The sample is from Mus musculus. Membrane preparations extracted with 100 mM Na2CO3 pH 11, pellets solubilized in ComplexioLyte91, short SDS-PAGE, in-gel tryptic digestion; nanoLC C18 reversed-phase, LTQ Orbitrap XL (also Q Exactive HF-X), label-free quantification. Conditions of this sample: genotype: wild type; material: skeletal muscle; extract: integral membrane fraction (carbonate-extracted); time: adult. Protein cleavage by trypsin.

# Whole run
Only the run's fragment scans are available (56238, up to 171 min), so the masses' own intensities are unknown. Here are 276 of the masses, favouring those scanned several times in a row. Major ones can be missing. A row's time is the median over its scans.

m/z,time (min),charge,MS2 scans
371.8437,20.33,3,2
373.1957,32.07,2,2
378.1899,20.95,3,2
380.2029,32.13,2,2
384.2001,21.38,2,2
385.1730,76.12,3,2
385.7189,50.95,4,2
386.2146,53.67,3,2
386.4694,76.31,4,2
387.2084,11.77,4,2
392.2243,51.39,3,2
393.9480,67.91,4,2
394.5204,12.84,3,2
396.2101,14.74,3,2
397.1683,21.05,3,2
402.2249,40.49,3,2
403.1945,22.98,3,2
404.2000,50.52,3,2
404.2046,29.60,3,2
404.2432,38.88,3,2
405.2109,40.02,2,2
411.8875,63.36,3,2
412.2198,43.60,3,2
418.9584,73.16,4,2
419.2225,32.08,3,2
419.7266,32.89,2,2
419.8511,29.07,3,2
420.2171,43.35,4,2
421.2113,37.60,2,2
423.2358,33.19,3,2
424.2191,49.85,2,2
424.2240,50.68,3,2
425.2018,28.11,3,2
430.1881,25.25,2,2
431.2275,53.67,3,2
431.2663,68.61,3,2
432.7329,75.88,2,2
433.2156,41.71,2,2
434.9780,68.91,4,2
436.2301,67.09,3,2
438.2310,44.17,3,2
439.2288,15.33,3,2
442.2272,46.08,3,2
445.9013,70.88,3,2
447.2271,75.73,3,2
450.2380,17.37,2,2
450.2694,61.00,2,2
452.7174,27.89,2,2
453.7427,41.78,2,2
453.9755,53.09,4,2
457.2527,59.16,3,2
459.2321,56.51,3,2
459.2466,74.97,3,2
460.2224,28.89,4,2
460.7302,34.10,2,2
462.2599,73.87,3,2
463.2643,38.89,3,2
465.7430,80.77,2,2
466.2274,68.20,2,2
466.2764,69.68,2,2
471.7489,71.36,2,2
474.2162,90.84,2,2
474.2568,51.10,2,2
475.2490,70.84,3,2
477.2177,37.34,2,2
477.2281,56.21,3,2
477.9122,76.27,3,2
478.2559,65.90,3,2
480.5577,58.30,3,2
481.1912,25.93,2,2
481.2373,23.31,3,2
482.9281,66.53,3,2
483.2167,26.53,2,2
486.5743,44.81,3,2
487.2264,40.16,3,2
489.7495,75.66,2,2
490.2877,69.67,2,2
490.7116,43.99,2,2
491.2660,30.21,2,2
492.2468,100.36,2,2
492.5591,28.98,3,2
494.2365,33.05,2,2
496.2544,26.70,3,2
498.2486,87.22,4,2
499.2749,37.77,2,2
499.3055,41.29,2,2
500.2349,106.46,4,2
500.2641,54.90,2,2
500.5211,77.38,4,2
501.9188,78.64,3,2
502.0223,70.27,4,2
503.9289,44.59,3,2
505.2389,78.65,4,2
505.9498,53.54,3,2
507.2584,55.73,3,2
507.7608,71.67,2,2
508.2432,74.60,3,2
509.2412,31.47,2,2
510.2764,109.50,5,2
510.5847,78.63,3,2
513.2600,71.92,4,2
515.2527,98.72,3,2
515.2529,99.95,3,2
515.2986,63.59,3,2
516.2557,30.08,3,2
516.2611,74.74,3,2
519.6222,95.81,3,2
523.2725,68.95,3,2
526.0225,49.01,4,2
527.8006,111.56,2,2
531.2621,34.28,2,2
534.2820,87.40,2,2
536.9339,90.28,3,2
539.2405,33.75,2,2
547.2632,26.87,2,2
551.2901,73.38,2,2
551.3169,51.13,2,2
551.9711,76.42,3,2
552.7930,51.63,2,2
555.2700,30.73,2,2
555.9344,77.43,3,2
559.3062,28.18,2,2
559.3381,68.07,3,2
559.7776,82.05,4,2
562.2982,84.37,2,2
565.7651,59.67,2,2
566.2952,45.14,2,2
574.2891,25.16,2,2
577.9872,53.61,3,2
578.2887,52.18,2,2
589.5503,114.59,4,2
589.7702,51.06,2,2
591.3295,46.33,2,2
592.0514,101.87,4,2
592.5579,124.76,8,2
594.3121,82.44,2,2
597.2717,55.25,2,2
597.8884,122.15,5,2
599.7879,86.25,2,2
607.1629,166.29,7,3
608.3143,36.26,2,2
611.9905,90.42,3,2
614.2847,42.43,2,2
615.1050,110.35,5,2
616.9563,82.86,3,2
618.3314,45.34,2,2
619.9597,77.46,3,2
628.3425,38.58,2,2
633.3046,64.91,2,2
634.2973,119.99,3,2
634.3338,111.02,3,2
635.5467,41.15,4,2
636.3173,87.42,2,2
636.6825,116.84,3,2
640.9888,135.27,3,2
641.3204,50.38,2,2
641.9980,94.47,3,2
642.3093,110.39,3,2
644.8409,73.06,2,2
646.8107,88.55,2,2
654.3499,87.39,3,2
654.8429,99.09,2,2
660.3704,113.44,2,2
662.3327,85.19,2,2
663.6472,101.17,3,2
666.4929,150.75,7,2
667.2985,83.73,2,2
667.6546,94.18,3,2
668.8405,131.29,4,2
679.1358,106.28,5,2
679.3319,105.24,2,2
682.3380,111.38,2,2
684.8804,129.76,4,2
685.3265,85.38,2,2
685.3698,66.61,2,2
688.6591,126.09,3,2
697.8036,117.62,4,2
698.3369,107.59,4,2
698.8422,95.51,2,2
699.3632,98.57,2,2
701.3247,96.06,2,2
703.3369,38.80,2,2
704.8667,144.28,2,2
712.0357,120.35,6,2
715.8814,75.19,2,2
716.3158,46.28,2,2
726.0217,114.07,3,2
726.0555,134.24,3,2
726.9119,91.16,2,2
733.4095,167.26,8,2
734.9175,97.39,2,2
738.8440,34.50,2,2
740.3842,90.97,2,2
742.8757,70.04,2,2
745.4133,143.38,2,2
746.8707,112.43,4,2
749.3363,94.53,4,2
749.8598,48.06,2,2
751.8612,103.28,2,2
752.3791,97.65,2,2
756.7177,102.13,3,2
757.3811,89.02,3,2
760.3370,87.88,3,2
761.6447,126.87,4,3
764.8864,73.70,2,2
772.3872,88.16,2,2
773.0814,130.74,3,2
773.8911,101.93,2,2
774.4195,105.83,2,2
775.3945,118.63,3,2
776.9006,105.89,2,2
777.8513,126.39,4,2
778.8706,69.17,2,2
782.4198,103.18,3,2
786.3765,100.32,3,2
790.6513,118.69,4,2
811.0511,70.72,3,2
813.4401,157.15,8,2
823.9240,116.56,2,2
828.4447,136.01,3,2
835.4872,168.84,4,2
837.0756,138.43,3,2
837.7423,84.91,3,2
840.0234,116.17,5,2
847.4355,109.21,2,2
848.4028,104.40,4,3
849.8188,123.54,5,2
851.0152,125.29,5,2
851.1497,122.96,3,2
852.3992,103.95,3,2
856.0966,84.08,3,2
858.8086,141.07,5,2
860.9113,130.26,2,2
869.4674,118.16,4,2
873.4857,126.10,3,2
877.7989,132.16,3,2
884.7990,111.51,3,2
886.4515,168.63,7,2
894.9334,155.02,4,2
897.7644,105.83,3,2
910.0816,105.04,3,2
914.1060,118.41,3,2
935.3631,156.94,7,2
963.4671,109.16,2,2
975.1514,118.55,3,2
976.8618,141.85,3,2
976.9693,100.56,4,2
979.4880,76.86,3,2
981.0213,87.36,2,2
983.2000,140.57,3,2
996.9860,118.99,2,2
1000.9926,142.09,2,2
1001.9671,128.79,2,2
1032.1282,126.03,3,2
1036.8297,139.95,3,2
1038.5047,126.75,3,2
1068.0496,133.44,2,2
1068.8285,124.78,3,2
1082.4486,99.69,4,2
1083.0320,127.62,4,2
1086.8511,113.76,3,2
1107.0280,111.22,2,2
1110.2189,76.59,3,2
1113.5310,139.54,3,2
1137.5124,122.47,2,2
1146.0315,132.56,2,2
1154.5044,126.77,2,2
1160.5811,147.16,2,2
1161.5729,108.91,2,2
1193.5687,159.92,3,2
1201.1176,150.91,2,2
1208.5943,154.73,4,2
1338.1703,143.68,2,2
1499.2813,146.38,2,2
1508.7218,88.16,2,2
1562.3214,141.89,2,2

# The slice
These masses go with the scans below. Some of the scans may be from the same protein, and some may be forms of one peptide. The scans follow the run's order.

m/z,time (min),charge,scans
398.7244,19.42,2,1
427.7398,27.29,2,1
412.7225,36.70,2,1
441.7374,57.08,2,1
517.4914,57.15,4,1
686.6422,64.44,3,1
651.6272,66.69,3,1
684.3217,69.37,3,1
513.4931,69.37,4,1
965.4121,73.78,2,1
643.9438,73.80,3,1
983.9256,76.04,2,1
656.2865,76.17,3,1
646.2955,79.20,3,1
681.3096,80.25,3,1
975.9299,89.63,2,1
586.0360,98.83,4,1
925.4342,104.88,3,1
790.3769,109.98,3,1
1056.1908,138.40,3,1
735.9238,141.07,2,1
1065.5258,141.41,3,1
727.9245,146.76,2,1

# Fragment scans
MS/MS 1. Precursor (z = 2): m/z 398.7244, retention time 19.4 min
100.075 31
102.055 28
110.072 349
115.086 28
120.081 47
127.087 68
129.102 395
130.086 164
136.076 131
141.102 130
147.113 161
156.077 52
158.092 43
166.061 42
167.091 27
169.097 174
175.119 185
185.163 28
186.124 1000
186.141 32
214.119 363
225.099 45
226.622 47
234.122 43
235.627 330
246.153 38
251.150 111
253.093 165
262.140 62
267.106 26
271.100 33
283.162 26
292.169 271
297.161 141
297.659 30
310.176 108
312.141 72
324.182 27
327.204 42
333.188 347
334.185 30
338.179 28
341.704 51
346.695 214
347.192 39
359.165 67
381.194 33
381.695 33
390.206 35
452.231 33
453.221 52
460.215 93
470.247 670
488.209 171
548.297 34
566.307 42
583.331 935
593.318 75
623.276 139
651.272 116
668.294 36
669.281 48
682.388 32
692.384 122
Ion assignments:
110.072	Imm-H
158.092	y1-17
175.119	y1
186.124	a2
214.119	b2
225.099	internal HS
226.622	y4-18^2+
235.627	y4^2+
246.153	y2
251.150	internal LH
283.162	y5-18^2+
292.169	y5^2+
310.176	b3-17
327.204	b3
333.188	y3
338.179	internal LHS
341.704	y6^2+
453.221	y4-17
470.247	y4
566.307	y5-17
583.331	y5
Assignment: NVLHSAR (prob. 0.99)
Source protein: Fumarate hydratase, mitochondrial (Fh, P97807)

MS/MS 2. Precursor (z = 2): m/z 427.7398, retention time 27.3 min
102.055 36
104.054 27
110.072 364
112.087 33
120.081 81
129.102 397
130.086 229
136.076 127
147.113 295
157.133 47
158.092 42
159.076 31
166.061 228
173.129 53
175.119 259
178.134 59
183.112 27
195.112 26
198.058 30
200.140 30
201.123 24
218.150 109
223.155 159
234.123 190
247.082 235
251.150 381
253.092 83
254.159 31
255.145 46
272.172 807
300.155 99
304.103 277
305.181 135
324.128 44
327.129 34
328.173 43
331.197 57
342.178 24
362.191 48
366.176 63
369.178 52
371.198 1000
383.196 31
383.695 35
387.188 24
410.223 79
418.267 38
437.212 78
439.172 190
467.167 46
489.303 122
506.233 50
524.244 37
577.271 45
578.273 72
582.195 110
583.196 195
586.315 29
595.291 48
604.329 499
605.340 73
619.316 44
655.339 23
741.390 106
Ion assignments:
110.072	Imm-H
129.102	y1-18
130.086	y1-17
147.113	y1
159.076	internal SA
200.140	y2-18
201.123	y2-17
218.150	y2
223.155	a2
251.150	b2
253.092	internal HD
300.155	internal DAL
305.181	y3
324.128	internal HDA
362.191	y7-18^2+
366.176	b3
371.198	y7^2+
387.188	internal DALS
418.267	y4
437.212	b4
489.303	y5
586.315	y6-18
604.329	y6
619.316	b6-18
741.390	y7
Assignment: LHDALSAK (prob. 0.99)
Source protein: Fumarate hydratase, mitochondrial (Fh, P97807)

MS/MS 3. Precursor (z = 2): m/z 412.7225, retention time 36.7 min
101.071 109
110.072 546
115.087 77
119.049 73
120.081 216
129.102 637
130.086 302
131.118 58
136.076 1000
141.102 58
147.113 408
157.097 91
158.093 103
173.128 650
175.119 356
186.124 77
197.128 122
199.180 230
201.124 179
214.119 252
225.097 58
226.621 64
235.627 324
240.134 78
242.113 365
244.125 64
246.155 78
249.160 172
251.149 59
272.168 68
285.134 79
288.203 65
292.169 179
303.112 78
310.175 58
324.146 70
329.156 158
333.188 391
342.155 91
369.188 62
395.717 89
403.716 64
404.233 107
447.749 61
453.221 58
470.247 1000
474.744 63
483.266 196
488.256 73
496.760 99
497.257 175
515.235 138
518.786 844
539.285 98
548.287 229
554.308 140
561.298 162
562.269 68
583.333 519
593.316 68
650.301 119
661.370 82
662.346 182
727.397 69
Against scan 1, the neutral mass is about 28.00 Da heavier. The peaks in common include that scan's y1, y2, y3, y4, y4^2+, y5 and y5^2+. Shifted by that mass: that scan's b2 to 242.113.
Ion assignments:
110.072	Imm-H
158.093	y1-17
175.119	y1
214.119	a2
226.621	y4-18^2+
235.627	y4^2+
242.113	b2
246.155	y2
292.169	y5^2+
333.188	y3
403.716	precursor-18^2+
453.221	y4-17
470.247	y4
583.333	y5
Assignment: (+27.99)-NVLHSAR (prob. 0.85); or other (prob. 0.15)
Source protein: Fumarate hydratase, mitochondrial (Fh, P97807)

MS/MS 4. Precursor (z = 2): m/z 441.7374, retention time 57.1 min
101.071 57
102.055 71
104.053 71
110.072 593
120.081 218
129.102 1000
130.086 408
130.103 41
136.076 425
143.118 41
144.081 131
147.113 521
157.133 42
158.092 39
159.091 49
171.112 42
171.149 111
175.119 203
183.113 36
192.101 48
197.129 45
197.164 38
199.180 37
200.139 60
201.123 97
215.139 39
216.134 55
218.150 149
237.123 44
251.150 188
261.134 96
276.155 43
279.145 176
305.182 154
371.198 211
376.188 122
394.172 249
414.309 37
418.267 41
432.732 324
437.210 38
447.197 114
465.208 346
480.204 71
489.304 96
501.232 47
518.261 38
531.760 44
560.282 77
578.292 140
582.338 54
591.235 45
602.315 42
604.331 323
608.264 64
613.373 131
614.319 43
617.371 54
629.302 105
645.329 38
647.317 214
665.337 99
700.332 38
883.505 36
Compared with scan 2, the neutral mass is about 28.00 Da heavier. The peaks in common include scan 2's y1, y2, y3, y4, y5, y6 and y7^2+. Shifted by that mass: scan 2's b2 to 279.145, b3 to 394.172, b4 to 465.208.
Ion assignments:
110.072	Imm-H
129.102	y1-18
130.086	y1-17
147.113	y1
200.139	y2-18
201.123	y2-17
218.150	y2
251.150	a2
261.134	b2-18
279.145	b2
305.182	y3
371.198	y7^2+
394.172	b3
418.267	y4
432.732	precursor-18^2+
447.197	b4-18
465.208	b4
489.304	y5
560.282	b5-18
578.292	b5
604.331	y6
647.317	b6-18
Assignment: (+27.99)-LHDALSAK (prob. 0.90)
Source protein: Fumarate hydratase, mitochondrial (Fh, P97807)

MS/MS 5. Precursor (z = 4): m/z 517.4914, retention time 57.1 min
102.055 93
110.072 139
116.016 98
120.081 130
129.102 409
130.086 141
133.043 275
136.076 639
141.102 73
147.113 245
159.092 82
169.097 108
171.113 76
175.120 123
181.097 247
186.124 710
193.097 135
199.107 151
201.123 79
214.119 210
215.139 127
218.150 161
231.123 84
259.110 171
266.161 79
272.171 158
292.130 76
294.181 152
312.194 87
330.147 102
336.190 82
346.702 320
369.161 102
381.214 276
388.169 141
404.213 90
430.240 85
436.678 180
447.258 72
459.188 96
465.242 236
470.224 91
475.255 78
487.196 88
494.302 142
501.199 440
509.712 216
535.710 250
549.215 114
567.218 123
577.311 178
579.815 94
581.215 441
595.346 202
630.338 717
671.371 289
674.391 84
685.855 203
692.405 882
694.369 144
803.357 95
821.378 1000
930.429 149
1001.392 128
Ion assignments:
102.055	Imm-E
110.072	Imm-H
129.102	y1-18
130.086	y1-17
133.043	Imm-C(cam)
136.076	Imm-Y
147.113	y1
201.123	y2-17
218.150	y2
266.161	b2
346.702	y6^2+
381.214	y3
436.678	b7^2+
459.188	b11^3+
475.255	internal PTIY
494.302	y4
501.199	b8^2+
581.215	b9^2+
595.346	y5
674.391	y6-18
1001.392	b8
Assignment: KHNNC(+57.02)M(+15.99)AEC(+57.02)LTPTIYAK (prob. 0.99)
Source protein: Creatine kinase S-type, mitochondrial (Ckmt2, Q6P8J7)

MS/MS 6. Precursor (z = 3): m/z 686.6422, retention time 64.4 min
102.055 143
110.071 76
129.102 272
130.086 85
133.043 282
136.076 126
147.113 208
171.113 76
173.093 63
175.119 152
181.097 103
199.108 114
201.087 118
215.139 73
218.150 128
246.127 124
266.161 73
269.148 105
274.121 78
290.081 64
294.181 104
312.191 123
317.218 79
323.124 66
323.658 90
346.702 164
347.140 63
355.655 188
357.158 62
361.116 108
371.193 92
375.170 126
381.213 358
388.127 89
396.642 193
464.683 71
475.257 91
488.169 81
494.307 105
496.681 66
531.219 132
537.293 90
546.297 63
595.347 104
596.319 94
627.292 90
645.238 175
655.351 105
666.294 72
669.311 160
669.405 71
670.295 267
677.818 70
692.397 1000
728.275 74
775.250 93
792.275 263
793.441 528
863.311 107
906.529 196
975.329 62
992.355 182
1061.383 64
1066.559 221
Against scan 5, this peptide measures about 9.03 Da lighter. Recurring here: scan 5's b2, y1, y2, y3, y5 and y6^2+. Moved by the same mass, divided by the ion's charge: that scan's b8 to 992.355, b8^2+ to 496.681.
Ion assignments:
102.055	Imm-E
110.071	Imm-H
129.102	y1-18
130.086	y1-17
133.043	Imm-C(cam)
136.076	Imm-Y
147.113	y1
171.113	internal TP-28
173.093	internal AE-28
181.097	internal TP-18
199.108	internal TP
201.087	internal AE
215.139	internal LT
218.150	y2
246.127	internal C(+57.02)L-28
266.161	b2
274.121	internal C(+57.02)L
290.081	internal EC(+57.02)
294.181	internal LTP-18
312.191	internal LTP
323.124	b5^2+
346.702	y6^2+
357.158	internal C(+57.02)LT-18
361.116	internal AEC(+57.02)
375.170	internal C(+57.02)LT
381.213	y3
388.127	b6-17^2+
396.642	b6^2+
475.257	internal PTIY
488.169	b8-17^2+
496.681	b8^2+
595.347	y5
645.238	b5
692.397	y6
728.275	b6-64
775.250	b6-17
792.275	b6
793.441	y7
863.311	b7
906.529	y8
975.329	b8-17
992.355	b8
1066.559	y9
Assignment: KHNNC(+47.98)M(+15.99)AEC(+57.02)LTPTIYAK (prob. 0.85); or other (prob. 0.15)
Source protein: Creatine kinase S-type, mitochondrial (Ckmt2, Q6P8J7)

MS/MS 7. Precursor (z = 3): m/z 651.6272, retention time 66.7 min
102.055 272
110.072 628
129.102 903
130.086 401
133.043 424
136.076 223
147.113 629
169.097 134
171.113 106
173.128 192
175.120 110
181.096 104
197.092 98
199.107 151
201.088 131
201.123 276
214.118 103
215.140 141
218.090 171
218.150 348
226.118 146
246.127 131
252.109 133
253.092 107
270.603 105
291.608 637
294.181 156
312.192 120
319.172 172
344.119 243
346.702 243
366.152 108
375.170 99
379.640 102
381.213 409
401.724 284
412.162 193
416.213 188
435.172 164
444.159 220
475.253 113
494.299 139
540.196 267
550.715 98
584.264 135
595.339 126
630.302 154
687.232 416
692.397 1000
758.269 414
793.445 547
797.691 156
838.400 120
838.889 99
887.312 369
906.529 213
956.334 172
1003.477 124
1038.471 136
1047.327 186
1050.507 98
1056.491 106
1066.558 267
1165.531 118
Compared with scan 5, this peptide measures about 114.08 Da lighter. Shared peaks include that scan's y1, y2, y3, y4, y5 and y6^2+. Shifted by that mass, divided by the ion's charge: that scan's b7^2+ to 379.640 (b6^2+ here), b8 to 887.312 (b7 here), b8^2+ to 444.159 (b7^2+ here).
Ion assignments:
102.055	Imm-E
110.072	Imm-H
129.102	y1-18
130.086	y1-17
133.043	Imm-C(cam)
136.076	Imm-Y
147.113	y1
171.113	internal TP-28
181.096	internal TP-18
199.107	internal TP
201.088	internal AE
201.123	y2-17
215.140	internal LT
218.150	y2
252.109	b2
270.603	b4^2+
294.181	internal LTP-18
312.192	internal LTP
344.119	b5^2+
346.702	y6^2+
366.152	b3
375.170	internal C(+57.02)LT
379.640	b6^2+
381.213	y3
444.159	b7^2+
475.253	internal PTIY
494.299	y4
540.196	b4
595.339	y5
687.232	b5
692.397	y6
758.269	b6
793.445	y7
887.312	b7
906.529	y8
1066.558	y9
Assignment: HNNC(+71.04)M(+15.99)AEC(+57.02)LTPTIYAK (prob. 0.90)
Source protein: Creatine kinase S-type, mitochondrial (Ckmt2, Q6P8J7)

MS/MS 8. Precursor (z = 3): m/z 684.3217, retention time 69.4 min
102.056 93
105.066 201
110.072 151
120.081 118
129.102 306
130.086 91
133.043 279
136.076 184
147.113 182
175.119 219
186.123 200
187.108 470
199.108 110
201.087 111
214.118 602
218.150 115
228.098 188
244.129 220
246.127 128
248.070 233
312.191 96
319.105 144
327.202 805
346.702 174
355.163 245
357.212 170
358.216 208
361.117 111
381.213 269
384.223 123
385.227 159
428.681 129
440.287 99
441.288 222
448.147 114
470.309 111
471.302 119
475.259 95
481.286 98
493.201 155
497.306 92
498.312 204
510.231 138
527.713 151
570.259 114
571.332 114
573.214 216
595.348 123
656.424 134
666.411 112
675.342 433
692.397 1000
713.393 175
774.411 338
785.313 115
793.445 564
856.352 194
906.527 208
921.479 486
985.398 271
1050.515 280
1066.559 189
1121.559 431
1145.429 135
Against scan 5, this peptide measures about 15.99 Da lighter. Recurring here: that scan's y1, y2, y3, y5 and y6^2+. Shifted by that mass, divided by the ion's charge: that scan's b7^2+ to 428.681, b8 to 985.398, b8^2+ to 493.201, b9^2+ to 573.214.
Ion assignments:
102.056	Imm-E
110.072	Imm-H
129.102	y1-18
130.086	y1-17
133.043	Imm-C(cam)
136.076	Imm-Y
147.113	y1
218.150	y2
312.191	internal LTP
346.702	y6^2+
361.117	internal AEC(+57.02)
381.213	y3
428.681	b7^2+
493.201	b8^2+
573.214	b9^2+
595.348	y5
692.397	y6
785.313	b6
793.445	y7
856.352	b7
906.527	y8
985.398	b8
1066.559	y9
1145.429	b9
Assignment: KHNNC(+57.02)MAEC(+57.02)LTPTIYAK (prob. 0.99)
Source protein: Creatine kinase S-type, mitochondrial (Ckmt2, Q6P8J7)

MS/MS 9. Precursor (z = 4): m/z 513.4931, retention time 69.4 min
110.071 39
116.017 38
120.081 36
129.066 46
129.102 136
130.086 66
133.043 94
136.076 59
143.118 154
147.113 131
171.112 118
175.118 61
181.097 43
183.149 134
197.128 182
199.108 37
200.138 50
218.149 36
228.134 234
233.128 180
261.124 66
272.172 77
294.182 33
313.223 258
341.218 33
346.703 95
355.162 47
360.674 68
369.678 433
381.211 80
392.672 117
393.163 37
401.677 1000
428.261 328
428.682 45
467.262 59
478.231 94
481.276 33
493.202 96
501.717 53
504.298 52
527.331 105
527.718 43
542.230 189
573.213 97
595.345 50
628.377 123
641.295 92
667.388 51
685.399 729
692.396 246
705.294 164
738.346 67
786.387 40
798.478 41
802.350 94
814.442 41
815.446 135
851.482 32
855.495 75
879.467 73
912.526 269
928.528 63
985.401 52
Same neutral mass as scan 8, at another charge and at about the same time. Recurring here: that scan's b8^2+, b9^2+, y1, y2, y3, y5, y6 and y6^2+.
Ion assignments:
110.071	Imm-H
129.102	y1-18
130.086	y1-17
133.043	Imm-C(cam)
136.076	Imm-Y
147.113	y1
200.138	y2-18
218.149	y2
346.703	y6^2+
381.211	y3
393.163	b6^2+
428.682	b7^2+
493.202	b8^2+
573.213	b9^2+
595.345	y5
692.396	y6
985.401	b8
Assignment: KHNNC(+57.02)MAEC(+57.02)LTPTIYAK (prob. 0.90)
Source protein: Creatine kinase S-type, mitochondrial (Ckmt2, Q6P8J7)

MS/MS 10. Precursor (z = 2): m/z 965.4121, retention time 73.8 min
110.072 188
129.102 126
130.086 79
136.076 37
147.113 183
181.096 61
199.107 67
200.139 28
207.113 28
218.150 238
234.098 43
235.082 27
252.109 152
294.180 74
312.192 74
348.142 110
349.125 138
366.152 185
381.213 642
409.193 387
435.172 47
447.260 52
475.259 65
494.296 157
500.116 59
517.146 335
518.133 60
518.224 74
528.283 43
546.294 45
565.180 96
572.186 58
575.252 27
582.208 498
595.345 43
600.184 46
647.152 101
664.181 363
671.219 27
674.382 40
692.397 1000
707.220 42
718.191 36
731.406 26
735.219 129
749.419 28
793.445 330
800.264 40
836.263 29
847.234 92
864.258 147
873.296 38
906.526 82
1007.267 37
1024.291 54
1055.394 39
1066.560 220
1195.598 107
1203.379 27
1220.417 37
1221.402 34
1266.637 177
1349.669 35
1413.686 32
Relative to scan 6, the neutral mass is about 128.10 Da lighter. Shared peaks include that scan's y1, y2, y3, y5, y6, y7, y8 and y9. Moved by the same mass: scan 6's b5 to 517.146 (b4 here), b6 to 664.181 (b5 here), b7 to 735.219 (b6 here), b8 to 864.258 (b7 here).
Ion assignments:
110.072	Imm-H
129.102	y1-18
130.086	y1-17
136.076	Imm-Y
147.113	y1
181.096	internal TP-18
199.107	internal TP
200.139	y2-18
218.150	y2
234.098	b2-18
235.082	b2-17
252.109	b2
294.180	internal LTP-18
312.192	internal LTP
348.142	b3-18
349.125	b3-17
366.152	b3
381.213	y3
494.296	y4
500.116	b4-17
517.146	b4
546.294	internal PTIYA
595.345	y5
600.184	b5-64
647.152	b5-17
664.181	b5
671.219	b6-64
674.382	y6-18
692.397	y6
707.220	a6
718.191	b6-17
735.219	b6
793.445	y7
800.264	b7-64
836.263	a7
847.234	b7-17
864.258	b7
906.526	y8
1007.267	b8-17
1024.291	b8
1066.560	y9
1195.598	y10
1220.417	b10-18
1221.402	b10-17
1266.637	y11
1349.669	y12-64
1413.686	y12
Assignment: HNNC(+47.98)M(+15.99)AEC(+57.02)LTPTIYAK (prob. 0.85); or other (prob. 0.15)
Source protein: Creatine kinase S-type, mitochondrial (Ckmt2, Q6P8J7)

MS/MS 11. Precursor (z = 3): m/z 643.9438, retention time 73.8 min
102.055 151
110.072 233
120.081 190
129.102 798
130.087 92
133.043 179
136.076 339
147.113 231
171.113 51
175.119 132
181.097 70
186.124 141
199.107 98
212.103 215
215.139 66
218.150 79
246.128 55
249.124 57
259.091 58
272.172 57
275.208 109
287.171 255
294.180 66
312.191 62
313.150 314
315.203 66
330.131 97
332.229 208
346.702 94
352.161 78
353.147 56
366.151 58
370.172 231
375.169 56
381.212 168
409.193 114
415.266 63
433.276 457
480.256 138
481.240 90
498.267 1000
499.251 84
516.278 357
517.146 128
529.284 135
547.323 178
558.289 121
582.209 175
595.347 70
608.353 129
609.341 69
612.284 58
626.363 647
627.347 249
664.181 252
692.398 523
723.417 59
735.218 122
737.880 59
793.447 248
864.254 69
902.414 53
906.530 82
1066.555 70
Same neutral mass as scan 10, at another charge and at about the same time. The peaks in common include scan 10's y1, y2, y3, y5, y6, y7, y8 and y9.
Ion assignments:
102.055	Imm-E
110.072	Imm-H
129.102	y1-18
130.087	y1-17
133.043	Imm-C(cam)
136.076	Imm-Y
147.113	y1
218.150	y2
294.180	internal LTP-18
312.191	internal LTP
346.702	y6^2+
366.151	b3
375.169	internal C(+57.02)LT
381.212	y3
517.146	b4
595.347	y5
664.181	b5
692.398	y6
735.218	b6
793.447	y7
864.254	b7
906.530	y8
1066.555	y9
Assignment: HNNC(+47.98)M(+15.99)AEC(+57.02)LTPTIYAK (prob. 0.90)
Source protein: Creatine kinase S-type, mitochondrial (Ckmt2, Q6P8J7)

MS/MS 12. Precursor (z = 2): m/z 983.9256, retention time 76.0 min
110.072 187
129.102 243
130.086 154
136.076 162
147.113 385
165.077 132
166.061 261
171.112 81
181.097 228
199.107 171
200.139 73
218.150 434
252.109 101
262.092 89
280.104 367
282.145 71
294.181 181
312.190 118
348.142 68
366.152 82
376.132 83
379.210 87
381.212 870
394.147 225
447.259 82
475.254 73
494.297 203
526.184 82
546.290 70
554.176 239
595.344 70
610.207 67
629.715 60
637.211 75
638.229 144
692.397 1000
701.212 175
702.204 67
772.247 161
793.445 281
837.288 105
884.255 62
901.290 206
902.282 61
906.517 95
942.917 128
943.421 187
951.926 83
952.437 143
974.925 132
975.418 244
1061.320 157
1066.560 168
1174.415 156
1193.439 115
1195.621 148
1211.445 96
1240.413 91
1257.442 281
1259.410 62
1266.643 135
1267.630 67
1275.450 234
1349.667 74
Compared with scan 7, this peptide measures about 13.98 Da heavier. Recurring here: scan 7's y1, y2, y3, y4, y5, y6, y7 and y9. Shifted by that mass: that scan's b4 to 554.176, b5 to 701.212, b6 to 772.247, b7 to 901.290.
Ion assignments:
110.072	Imm-H
129.102	y1-18
130.086	y1-17
136.076	Imm-Y
147.113	y1
166.061	b1
171.112	internal TP-28
181.097	internal TP-18
199.107	internal TP
200.139	y2-18
218.150	y2
252.109	a2
262.092	b2-18
280.104	b2
294.181	internal LTP-18
312.190	internal LTP
366.152	a3
376.132	b3-18
381.212	y3
394.147	b3
475.254	internal PTIY
494.297	y4
526.184	a4
546.290	internal PTIYA
554.176	b4
595.344	y5
629.715	b10-17^2+
637.211	b5-64
638.229	b10^2+
692.397	y6
701.212	b5
772.247	b6
793.445	y7
837.288	b7-64
901.290	b7
951.926	precursor-64^2+
974.925	precursor-18^2+
975.418	precursor-17^2+
1061.320	b8
1066.560	y9
1174.415	b9
1257.442	b10-18
1266.643	y11
1275.450	b10
1349.667	y12-64
Assignment: (+27.99)-HNNC(+57.02)M(+15.99)AEC(+57.02)LTPTIYAK (prob. 0.85); or other (prob. 0.15)
Source protein: Creatine kinase S-type, mitochondrial (Ckmt2, Q6P8J7)

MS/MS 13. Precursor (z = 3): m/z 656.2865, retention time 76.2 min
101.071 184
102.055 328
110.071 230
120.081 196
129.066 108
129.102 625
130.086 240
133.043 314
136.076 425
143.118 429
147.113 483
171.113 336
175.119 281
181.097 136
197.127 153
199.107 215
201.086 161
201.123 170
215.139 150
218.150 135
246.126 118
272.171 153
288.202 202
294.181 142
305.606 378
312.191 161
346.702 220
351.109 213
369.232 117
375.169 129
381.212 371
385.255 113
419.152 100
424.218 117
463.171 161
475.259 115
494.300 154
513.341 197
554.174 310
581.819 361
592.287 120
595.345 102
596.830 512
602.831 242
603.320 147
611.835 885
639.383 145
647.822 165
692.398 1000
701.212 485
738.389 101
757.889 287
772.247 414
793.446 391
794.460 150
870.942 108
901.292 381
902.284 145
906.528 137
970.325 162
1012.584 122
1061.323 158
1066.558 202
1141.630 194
Same neutral mass as scan 12, in a different charge state and at about the same time. Shared peaks include scan 12's y1, y2, y3, y4, y5, y6, y7 and y9.
Ion assignments:
102.055	Imm-E
110.071	Imm-H
129.102	y1-18
130.086	y1-17
133.043	Imm-C(cam)
136.076	Imm-Y
147.113	y1
201.123	y2-17
218.150	y2
294.181	internal LTP-18
312.191	internal LTP
346.702	y6^2+
351.109	b5^2+
375.169	internal C(+57.02)LT
381.212	y3
494.300	y4
554.174	b4
595.345	y5
692.398	y6
701.212	b5
772.247	b6
793.446	y7
901.292	b7
906.528	y8
1061.323	b8
1066.558	y9
Assignment: (+27.99)-HNNC(+57.02)M(+15.99)AEC(+57.02)LTPTIYAK (prob. 0.85); or other (prob. 0.15)
Source protein: Creatine kinase S-type, mitochondrial (Ckmt2, Q6P8J7)

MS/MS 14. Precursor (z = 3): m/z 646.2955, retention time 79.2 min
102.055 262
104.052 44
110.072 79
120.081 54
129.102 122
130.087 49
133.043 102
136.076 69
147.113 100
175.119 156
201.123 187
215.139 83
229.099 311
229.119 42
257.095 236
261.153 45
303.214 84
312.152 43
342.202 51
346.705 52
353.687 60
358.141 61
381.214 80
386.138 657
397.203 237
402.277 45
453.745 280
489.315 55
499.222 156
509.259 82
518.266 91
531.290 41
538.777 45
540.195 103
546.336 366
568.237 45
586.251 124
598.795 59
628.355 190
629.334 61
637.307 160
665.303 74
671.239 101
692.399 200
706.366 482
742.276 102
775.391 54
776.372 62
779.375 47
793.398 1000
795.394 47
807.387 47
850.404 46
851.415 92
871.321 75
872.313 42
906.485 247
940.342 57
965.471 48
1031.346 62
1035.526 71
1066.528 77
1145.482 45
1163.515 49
Relative to scan 7, this peptide measures about 16.00 Da lighter. The peaks in common include scan 7's b4, y1, y3, y6 and y6^2+. Moved by the same mass: scan 7's b5 to 671.239, b6 to 742.276, b7 to 871.321.
Ion assignments:
102.055	Imm-E
104.052	Imm-M
110.072	Imm-H
129.102	y1-18
130.087	y1-17
133.043	Imm-C(cam)
136.076	Imm-Y
147.113	y1
201.123	y2-17
346.705	y6^2+
381.214	y3
540.195	b4
671.239	b5
692.399	y6
742.276	b6
871.321	b7
1031.346	b8
Assignment: HNNC(+71.04)MAEC(+57.02)LTPTIYAK (prob. 0.70); or other (prob. 0.30)
Source protein: Creatine kinase S-type, mitochondrial (Ckmt2, Q6P8J7), if the peptide is right

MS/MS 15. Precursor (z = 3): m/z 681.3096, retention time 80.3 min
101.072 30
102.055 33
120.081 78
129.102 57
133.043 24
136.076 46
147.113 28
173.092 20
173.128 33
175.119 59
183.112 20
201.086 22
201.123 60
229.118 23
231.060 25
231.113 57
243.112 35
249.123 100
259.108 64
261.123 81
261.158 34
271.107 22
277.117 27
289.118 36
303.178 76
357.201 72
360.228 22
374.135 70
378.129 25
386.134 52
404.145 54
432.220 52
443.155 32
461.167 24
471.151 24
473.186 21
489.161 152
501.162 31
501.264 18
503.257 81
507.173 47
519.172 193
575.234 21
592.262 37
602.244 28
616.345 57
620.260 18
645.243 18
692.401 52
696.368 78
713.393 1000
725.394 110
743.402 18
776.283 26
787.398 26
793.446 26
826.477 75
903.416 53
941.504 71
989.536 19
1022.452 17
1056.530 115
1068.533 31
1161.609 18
Ion assignments:
102.055	Imm-E
129.102	y1-18
133.043	Imm-C(cam)
136.076	Imm-Y
147.113	y1
201.123	y2-17
645.243	b5
692.401	y6
776.283	b6
793.446	y7
Assignment: KHNNC(+47.98)MAEC(+57.02)LTPTIYAK (prob. 0.35); or other (prob. 0.65)
Source protein: Creatine kinase S-type, mitochondrial (Ckmt2, Q6P8J7), if the peptide is right

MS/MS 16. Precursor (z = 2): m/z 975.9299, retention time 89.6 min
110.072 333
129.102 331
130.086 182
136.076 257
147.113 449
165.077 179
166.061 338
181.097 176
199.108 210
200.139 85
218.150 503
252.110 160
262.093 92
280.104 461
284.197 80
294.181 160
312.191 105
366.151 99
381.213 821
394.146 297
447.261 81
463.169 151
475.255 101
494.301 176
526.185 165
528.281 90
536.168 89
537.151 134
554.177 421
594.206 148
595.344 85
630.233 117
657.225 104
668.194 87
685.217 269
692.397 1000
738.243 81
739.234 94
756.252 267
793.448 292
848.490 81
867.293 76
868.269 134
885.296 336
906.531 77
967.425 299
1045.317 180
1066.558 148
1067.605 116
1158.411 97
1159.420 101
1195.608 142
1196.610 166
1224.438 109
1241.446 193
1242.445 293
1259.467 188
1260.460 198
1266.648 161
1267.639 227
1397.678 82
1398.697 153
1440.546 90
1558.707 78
Against scan 12, the neutral mass is about 15.99 Da lighter. The peaks in common include that scan's y2, y3, y4, y5, y6, y7, y9 and y11. Shifted by that mass: scan 12's b5 to 685.217, b6 to 756.252, b7 to 885.296, b9 to 1158.411, b10 to 1259.467.
Ion assignments:
110.072	Imm-H
129.102	y1-18
130.086	y1-17
136.076	Imm-Y
147.113	y1
166.061	b1
181.097	internal TP-18
199.108	internal TP
200.139	y2-18
218.150	y2
252.110	a2
262.093	b2-18
280.104	b2
294.181	internal LTP-18
312.191	internal LTP
366.151	a3
381.213	y3
394.146	b3
475.255	internal PTIY
494.301	y4
526.185	a4
536.168	b4-18
537.151	b4-17
554.177	b4
595.344	y5
630.233	b10^2+
657.225	a5
668.194	b5-17
685.217	b5
692.397	y6
738.243	b6-18
739.234	b6-17
756.252	b6
793.448	y7
867.293	b7-18
868.269	b7-17
885.296	b7
906.531	y8
1066.558	y9
1158.411	b9
1159.420	b9 13C
1195.608	y10
1196.610	y10 13C
1241.446	b10-18
1242.445	b10-18 13C
1259.467	b10
1260.460	b10 13C
1266.648	y11
1397.678	y12
Assignment: (+27.99)-HNNC(+57.02)MAEC(+57.02)LTPTIYAK (prob. 0.90)
Source protein: Creatine kinase S-type, mitochondrial (Ckmt2, Q6P8J7)

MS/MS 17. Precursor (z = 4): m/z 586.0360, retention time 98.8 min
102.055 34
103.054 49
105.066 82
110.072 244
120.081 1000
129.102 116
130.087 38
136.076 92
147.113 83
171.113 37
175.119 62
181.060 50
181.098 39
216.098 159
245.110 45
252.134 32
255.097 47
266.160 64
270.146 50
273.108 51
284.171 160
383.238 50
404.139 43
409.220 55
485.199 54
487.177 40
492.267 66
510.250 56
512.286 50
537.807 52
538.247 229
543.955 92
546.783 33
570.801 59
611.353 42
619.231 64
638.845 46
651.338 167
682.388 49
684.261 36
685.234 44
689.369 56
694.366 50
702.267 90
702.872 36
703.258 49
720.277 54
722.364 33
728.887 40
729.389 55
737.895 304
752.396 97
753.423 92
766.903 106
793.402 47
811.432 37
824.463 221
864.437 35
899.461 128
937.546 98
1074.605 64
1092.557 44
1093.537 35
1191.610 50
Ion assignments:
102.055	Imm-E
110.072	Imm-H
120.081	Imm-F
129.102	y1-18
130.087	y1-17
147.113	y1
171.113	internal AV
216.098	b2
252.134	internal PTA-18
266.160	y2-18
270.146	internal PTA
284.171	y2
383.238	y3
404.139	internal SSND
487.177	b5-17
492.267	y14^3+
512.286	y4
537.807	y10^2+
538.247	internal PTAMH
611.353	y5
619.231	b6
638.845	y12^2+
682.388	y6
689.369	y13^2+
702.267	b7-18
703.258	b7-17
720.277	b7
728.887	y14-18^2+
729.389	y14-17^2+
737.895	y14^2+
753.423	y7
811.432	y15^2+
824.463	y8
937.546	y9
1074.605	y10
Assignment: SQSSNDTFPTAMHIAAAVEVHK (prob. 0.99)
Source protein: Fumarate hydratase, mitochondrial (Fh, P97807)

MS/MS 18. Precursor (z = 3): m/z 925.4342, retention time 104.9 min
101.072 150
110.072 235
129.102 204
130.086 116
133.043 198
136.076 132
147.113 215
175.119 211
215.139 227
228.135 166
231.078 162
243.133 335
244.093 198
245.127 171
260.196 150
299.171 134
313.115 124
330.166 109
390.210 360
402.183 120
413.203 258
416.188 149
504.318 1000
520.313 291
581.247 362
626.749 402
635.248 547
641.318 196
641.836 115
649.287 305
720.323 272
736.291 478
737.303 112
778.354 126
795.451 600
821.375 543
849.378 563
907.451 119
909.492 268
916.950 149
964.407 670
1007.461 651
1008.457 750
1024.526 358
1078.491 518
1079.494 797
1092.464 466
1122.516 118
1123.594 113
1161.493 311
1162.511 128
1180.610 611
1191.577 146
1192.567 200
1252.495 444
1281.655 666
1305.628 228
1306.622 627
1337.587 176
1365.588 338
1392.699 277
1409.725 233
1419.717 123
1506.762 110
Ion assignments:
101.072	Imm-Q
110.072	Imm-H
129.102	y1-18
130.086	y1-17
133.043	Imm-C(cam)
136.076	Imm-Y
147.113	y1
215.139	internal TL
231.078	b2
244.093	internal DQ
245.127	internal PF
260.196	y2
330.166	internal TLD
402.183	internal QC(+57.02)I
504.318	y4
635.248	b6
736.291	b7
795.451	y7
849.378	b8
909.492	y8
964.407	b9
1024.526	y9
1092.464	b10
1123.594	y10
1180.610	y11
1252.495	b11
1281.655	y12
1305.628	y24-17^2+
1337.587	a12
1365.588	b12
1392.699	y13-17
1409.725	y13
Assignment: M(+15.99)T(-18.01)PSGYTLDQC(+57.02)IQTGVDNPGHPFIK (prob. 0.35); or M(+15.99)TPSGYTLD(-18.01)QC(+57.02)IQTGVDNPGHPFIK (prob. 0.35); or M(+15.99)TPS(-18.01)GYTLDQC(+57.02)IQTGVDNPGHPFIK (prob. 0.10); or M(+15.99)TPSGYT(-18.01)LDQC(+57.02)IQTGVDNPGHPFIK (prob. 0.05)
The site of the modification is ambiguous.
Source protein: Creatine kinase S-type, mitochondrial (Ckmt2, Q6P8J7)

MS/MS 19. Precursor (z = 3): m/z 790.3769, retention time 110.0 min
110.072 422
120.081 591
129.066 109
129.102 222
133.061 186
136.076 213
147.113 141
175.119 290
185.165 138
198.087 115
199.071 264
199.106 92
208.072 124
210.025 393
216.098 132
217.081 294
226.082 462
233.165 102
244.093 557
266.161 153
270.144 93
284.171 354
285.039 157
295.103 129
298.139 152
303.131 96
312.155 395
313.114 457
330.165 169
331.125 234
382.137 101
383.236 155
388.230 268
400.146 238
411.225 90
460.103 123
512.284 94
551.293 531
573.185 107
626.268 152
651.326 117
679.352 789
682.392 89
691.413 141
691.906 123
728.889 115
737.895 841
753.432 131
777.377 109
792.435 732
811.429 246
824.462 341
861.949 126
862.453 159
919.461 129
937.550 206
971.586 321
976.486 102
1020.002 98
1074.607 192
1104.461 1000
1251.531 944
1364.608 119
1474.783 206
Against scan 17, this peptide measures about 27.99 Da heavier. The peaks in common include that scan's y4, y6, y7, y8, y9, y10, y14^2+ and y15^2+. Moved by the same mass: that scan's b2 to 244.093.
Ion assignments:
110.072	Imm-H
120.081	Imm-F
129.102	y1-18
147.113	y1
199.071	internal DT-18
199.106	internal PT
216.098	a2
217.081	internal DT
226.082	b2-18
244.093	b2
266.161	y2-18
270.144	internal PTA
284.171	y2
303.131	a3
313.114	b3-18
331.125	b3
383.236	y3
400.146	b4-18
512.284	y4
651.326	internal PTAMHI
682.392	y6
728.889	y14-18^2+
737.895	y14^2+
753.432	y7
811.429	y15^2+
824.462	y8
861.949	y16^2+
862.453	y16^2+ 13C
919.461	y17^2+
937.550	y9
976.486	y18^2+
1020.002	y19^2+
1074.607	y10
1474.783	y14
Assignment: (+27.99)-SQSSNDTFPTAMHIAAAVEVHK (prob. 0.80); or SQS(+27.99)SNDTFPTAMHIAAAVEVHK (prob. 0.05)
The site of the modification is ambiguous.
Source protein: Fumarate hydratase, mitochondrial (Fh, P97807)

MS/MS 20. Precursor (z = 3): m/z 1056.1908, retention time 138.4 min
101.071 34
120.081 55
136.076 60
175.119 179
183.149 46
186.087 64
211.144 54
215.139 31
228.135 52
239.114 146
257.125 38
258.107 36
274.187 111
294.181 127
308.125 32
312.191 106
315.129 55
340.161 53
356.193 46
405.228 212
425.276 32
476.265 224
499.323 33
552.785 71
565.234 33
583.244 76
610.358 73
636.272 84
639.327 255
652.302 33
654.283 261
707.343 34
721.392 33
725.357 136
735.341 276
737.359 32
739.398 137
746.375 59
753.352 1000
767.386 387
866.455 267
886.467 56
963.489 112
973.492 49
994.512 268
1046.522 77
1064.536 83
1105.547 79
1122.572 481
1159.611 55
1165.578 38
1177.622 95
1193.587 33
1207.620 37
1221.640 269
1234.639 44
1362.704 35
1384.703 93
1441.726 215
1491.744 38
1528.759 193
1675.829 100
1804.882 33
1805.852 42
Ion assignments:
101.071	Imm-Q
120.081	Imm-F
136.076	Imm-Y
175.119	y1
183.149	internal PL-28
186.087	internal GQ
211.144	internal PL
215.139	internal LT
228.135	internal VQ
239.114	b2
257.125	internal QQ
258.107	internal QE
274.187	y2
294.181	internal PLT-18
308.125	internal SGY
312.191	internal PLT
315.129	internal QDA
340.161	b3
356.193	internal VQQ
405.228	y3
425.276	internal PLTL
476.265	y4
565.234	b5-18
583.244	b5
610.358	internal PLTLGQ
636.272	b6-18
639.327	y5
654.283	b6
725.357	a7
735.341	b7-18
746.375	b14^2+
753.352	b7
767.386	y6
866.455	y7
963.489	b9
994.512	y8
1046.522	b10-18
1064.536	b10
1105.547	y9-17
1122.572	y9
1159.611	b11-18
1177.622	b11
1207.620	y21^2+
1221.640	y10
1234.639	b12
1362.704	b13
1384.703	y11
1441.726	y12
1491.744	b14
1528.759	y13
1675.829	y14
1804.882	y15
Assignment: THTQDAVPLTLGQEFSGYVQQVQYAMVR (prob. 0.99)
Source protein: Fumarate hydratase, mitochondrial (Fh, P97807)

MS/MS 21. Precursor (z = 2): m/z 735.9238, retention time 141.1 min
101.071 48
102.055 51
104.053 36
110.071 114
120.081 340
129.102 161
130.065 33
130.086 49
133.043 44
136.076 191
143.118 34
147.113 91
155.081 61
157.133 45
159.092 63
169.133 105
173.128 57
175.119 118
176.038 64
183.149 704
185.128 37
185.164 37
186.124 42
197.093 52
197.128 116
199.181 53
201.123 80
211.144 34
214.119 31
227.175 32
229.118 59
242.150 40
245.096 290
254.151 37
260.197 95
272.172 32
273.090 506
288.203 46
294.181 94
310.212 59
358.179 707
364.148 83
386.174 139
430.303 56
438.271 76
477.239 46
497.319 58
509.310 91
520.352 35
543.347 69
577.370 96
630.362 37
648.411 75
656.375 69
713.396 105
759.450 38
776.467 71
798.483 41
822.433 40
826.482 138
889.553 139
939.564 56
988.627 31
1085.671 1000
Ion assignments:
101.071	Imm-Q
104.053	Imm-M
120.081	Imm-F
129.102	y1-18
130.086	y1-17
147.113	y1
169.133	internal PV-28
176.038	b1
183.149	internal PI-28
197.128	internal PV
199.181	internal IL-28
211.144	internal PI
227.175	internal IL
242.150	internal IQ
245.096	a2
260.197	y2
273.090	b2
310.212	internal IPV
358.179	a3
386.174	b3
430.303	y4
438.271	internal PVIQ
509.310	internal PVIQA
520.352	internal PIPVI
577.370	y5
648.411	y6
656.375	internal PVIQAF
776.467	y7
889.553	y8
988.627	y9
1085.671	y10
Assignment: (+27.99)-M(+15.99)PIPVIQAFGILK (prob. 0.80); or (+27.99)-MP(+15.99)IPVIQAFGILK (prob. 0.10)
The site of the modification is ambiguous.
Source protein: Fumarate hydratase, mitochondrial (Fh, P97807)

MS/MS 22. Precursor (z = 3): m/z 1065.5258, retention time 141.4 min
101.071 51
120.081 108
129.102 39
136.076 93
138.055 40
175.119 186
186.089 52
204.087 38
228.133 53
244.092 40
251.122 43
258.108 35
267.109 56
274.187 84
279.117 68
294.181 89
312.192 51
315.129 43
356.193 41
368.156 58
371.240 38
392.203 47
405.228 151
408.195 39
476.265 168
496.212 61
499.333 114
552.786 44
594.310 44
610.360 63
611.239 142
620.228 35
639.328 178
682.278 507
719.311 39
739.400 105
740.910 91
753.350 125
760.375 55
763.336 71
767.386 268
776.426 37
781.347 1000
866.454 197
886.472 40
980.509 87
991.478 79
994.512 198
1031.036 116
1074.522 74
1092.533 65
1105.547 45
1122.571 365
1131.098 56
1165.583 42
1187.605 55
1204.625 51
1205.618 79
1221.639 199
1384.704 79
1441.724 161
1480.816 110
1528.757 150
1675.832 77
Compared with scan 20, this peptide measures about 28.00 Da heavier. Recurring here: scan 20's y7, y8, y9, y10, y11, y12, y13 and y14. Shifted by that mass: that scan's b3 to 368.156, b5 to 611.239, b6 to 682.278, b7 to 781.347, b9 to 991.478.
Ion assignments:
101.071	Imm-Q
120.081	Imm-F
136.076	Imm-Y
175.119	y1
186.089	internal GQ
228.133	internal VQ
244.092	internal QD
258.108	internal QE
267.109	b2
274.187	y2
294.181	internal PLT-18
312.192	internal PLT
315.129	internal QDA
356.193	internal VQQ
368.156	b3
405.228	y3
476.265	y4
496.212	b4
594.310	b11-18^2+
611.239	b5
639.328	y5
682.278	b6
753.350	a7
760.375	b14^2+
763.336	b7-18
767.386	y6
781.347	b7
866.454	y7
991.478	b9
994.512	y8
1074.522	b10-18
1092.533	b10
1105.547	y9-17
1122.571	y9
1187.605	b11-18
1205.618	b11
1221.639	y10
1384.704	y11
1441.724	y12
1528.757	y13
1675.832	y14
Assignment: (+27.99)-THTQDAVPLTLGQEFSGYVQQVQYAMVR (prob. 0.80); or T(+27.99)HTQDAVPLTLGQEFSGYVQQVQYAMVR (prob. 0.10); or other (prob. 0.10)
The site of the modification is ambiguous.
Source protein: Fumarate hydratase, mitochondrial (Fh, P97807)

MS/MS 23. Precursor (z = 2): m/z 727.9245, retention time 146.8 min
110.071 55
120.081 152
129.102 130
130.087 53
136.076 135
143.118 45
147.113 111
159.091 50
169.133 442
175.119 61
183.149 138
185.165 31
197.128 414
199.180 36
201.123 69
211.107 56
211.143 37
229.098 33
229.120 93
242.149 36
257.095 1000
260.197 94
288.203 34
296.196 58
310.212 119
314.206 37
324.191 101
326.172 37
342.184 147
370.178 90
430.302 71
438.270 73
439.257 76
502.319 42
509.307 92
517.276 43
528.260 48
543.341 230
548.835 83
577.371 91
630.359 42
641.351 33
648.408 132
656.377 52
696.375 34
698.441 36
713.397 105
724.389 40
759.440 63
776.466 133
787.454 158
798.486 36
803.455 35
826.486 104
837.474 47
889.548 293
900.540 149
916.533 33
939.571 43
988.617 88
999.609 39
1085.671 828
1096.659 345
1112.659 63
Ion assignments:
120.081	Imm-F
129.102	y1-18
130.087	y1-17
147.113	y1
169.133	internal PV-28
183.149	internal PI-28
197.128	internal PV
211.143	internal PI
229.098	a2
242.149	internal IQ
257.095	b2
260.197	y2
310.212	internal IPV
342.184	a3
370.178	b3
430.302	y4
438.270	internal PVIQ
509.307	internal PVIQA
543.341	y10^2+
577.371	y5
648.408	y6
656.377	internal PVIQAF
759.440	y7-17
776.466	y7
889.548	y8
988.617	y9
1085.671	y10
Assignment: (+27.99)-MPIPVIQAFGILK (prob. 0.85); or other (prob. 0.15)
Source protein: Fumarate hydratase, mitochondrial (Fh, P97807)

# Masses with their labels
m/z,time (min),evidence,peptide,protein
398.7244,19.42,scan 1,NVLHSAR,Fh
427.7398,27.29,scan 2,LHDALSAK,Fh
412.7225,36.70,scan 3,(+27.99)-NVLHSAR,Fh
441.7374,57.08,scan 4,(+27.99)-LHDALSAK,Fh
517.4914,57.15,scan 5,KHNNC(+57.02)M(+15.99)AEC(+57.02)LTPTIYAK,Ckmt2
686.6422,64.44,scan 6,KHNNC(+47.98)M(+15.99)AEC(+57.02)LTPTIYAK,Ckmt2
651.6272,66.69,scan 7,HNNC(+71.04)M(+15.99)AEC(+57.02)LTPTIYAK,Ckmt2
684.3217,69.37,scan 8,KHNNC(+57.02)MAEC(+57.02)LTPTIYAK,Ckmt2
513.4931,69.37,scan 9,KHNNC(+57.02)MAEC(+57.02)LTPTIYAK,Ckmt2
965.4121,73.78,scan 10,HNNC(+47.98)M(+15.99)AEC(+57.02)LTPTIYAK,Ckmt2
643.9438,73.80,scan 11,HNNC(+47.98)M(+15.99)AEC(+57.02)LTPTIYAK,Ckmt2
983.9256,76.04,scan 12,(+27.99)-HNNC(+57.02)M(+15.99)AEC(+57.02)LTPTIYAK,Ckmt2
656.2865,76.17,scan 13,(+27.99)-HNNC(+57.02)M(+15.99)AEC(+57.02)LTPTIYAK,Ckmt2
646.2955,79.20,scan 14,HNNC(+71.04)MAEC(+57.02)LTPTIYAK (uncertain),"Ckmt2, if the peptide is right"
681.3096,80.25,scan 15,KHNNC(+47.98)MAEC(+57.02)LTPTIYAK (only a guess),"Ckmt2, if the peptide is right"
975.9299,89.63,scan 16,(+27.99)-HNNC(+57.02)MAEC(+57.02)LTPTIYAK,Ckmt2
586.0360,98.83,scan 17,SQSSNDTFPTAMHIAAAVEVHK,Fh
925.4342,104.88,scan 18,M(+15.99)T(-18.01)PSGYTLDQC(+57.02)IQTGVDNPGHPFIK (site uncertain),Ckmt2
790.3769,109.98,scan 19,(+27.99)-SQSSNDTFPTAMHIAAAVEVHK (site uncertain),Fh
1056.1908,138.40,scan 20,THTQDAVPLTLGQEFSGYVQQVQYAMVR,Fh
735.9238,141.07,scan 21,(+27.99)-M(+15.99)PIPVIQAFGILK (site uncertain),Fh
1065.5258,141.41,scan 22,(+27.99)-THTQDAVPLTLGQEFSGYVQQVQYAMVR (site uncertain),Fh
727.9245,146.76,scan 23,(+27.99)-MPIPVIQAFGILK,Fh

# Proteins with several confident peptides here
- Scans 1, 2, 3, 4, 17, 19, 20, 21, 22 and 23: 5 peptides of Fumarate hydratase, mitochondrial (Fh, P97807). These scans cover residues 85-97, 181-202, 211-218, 231-258 and 412-418 of its 507 residues.
- Scans 5, 6, 7, 8, 9, 10, 11, 12, 13, 16 and 18: 3 peptides of Creatine kinase S-type, mitochondrial (Ckmt2, Q6P8J7). These scans cover residues 59-75 and 80-104 of its 419 residues. Scans 14 and 15 may belong here too.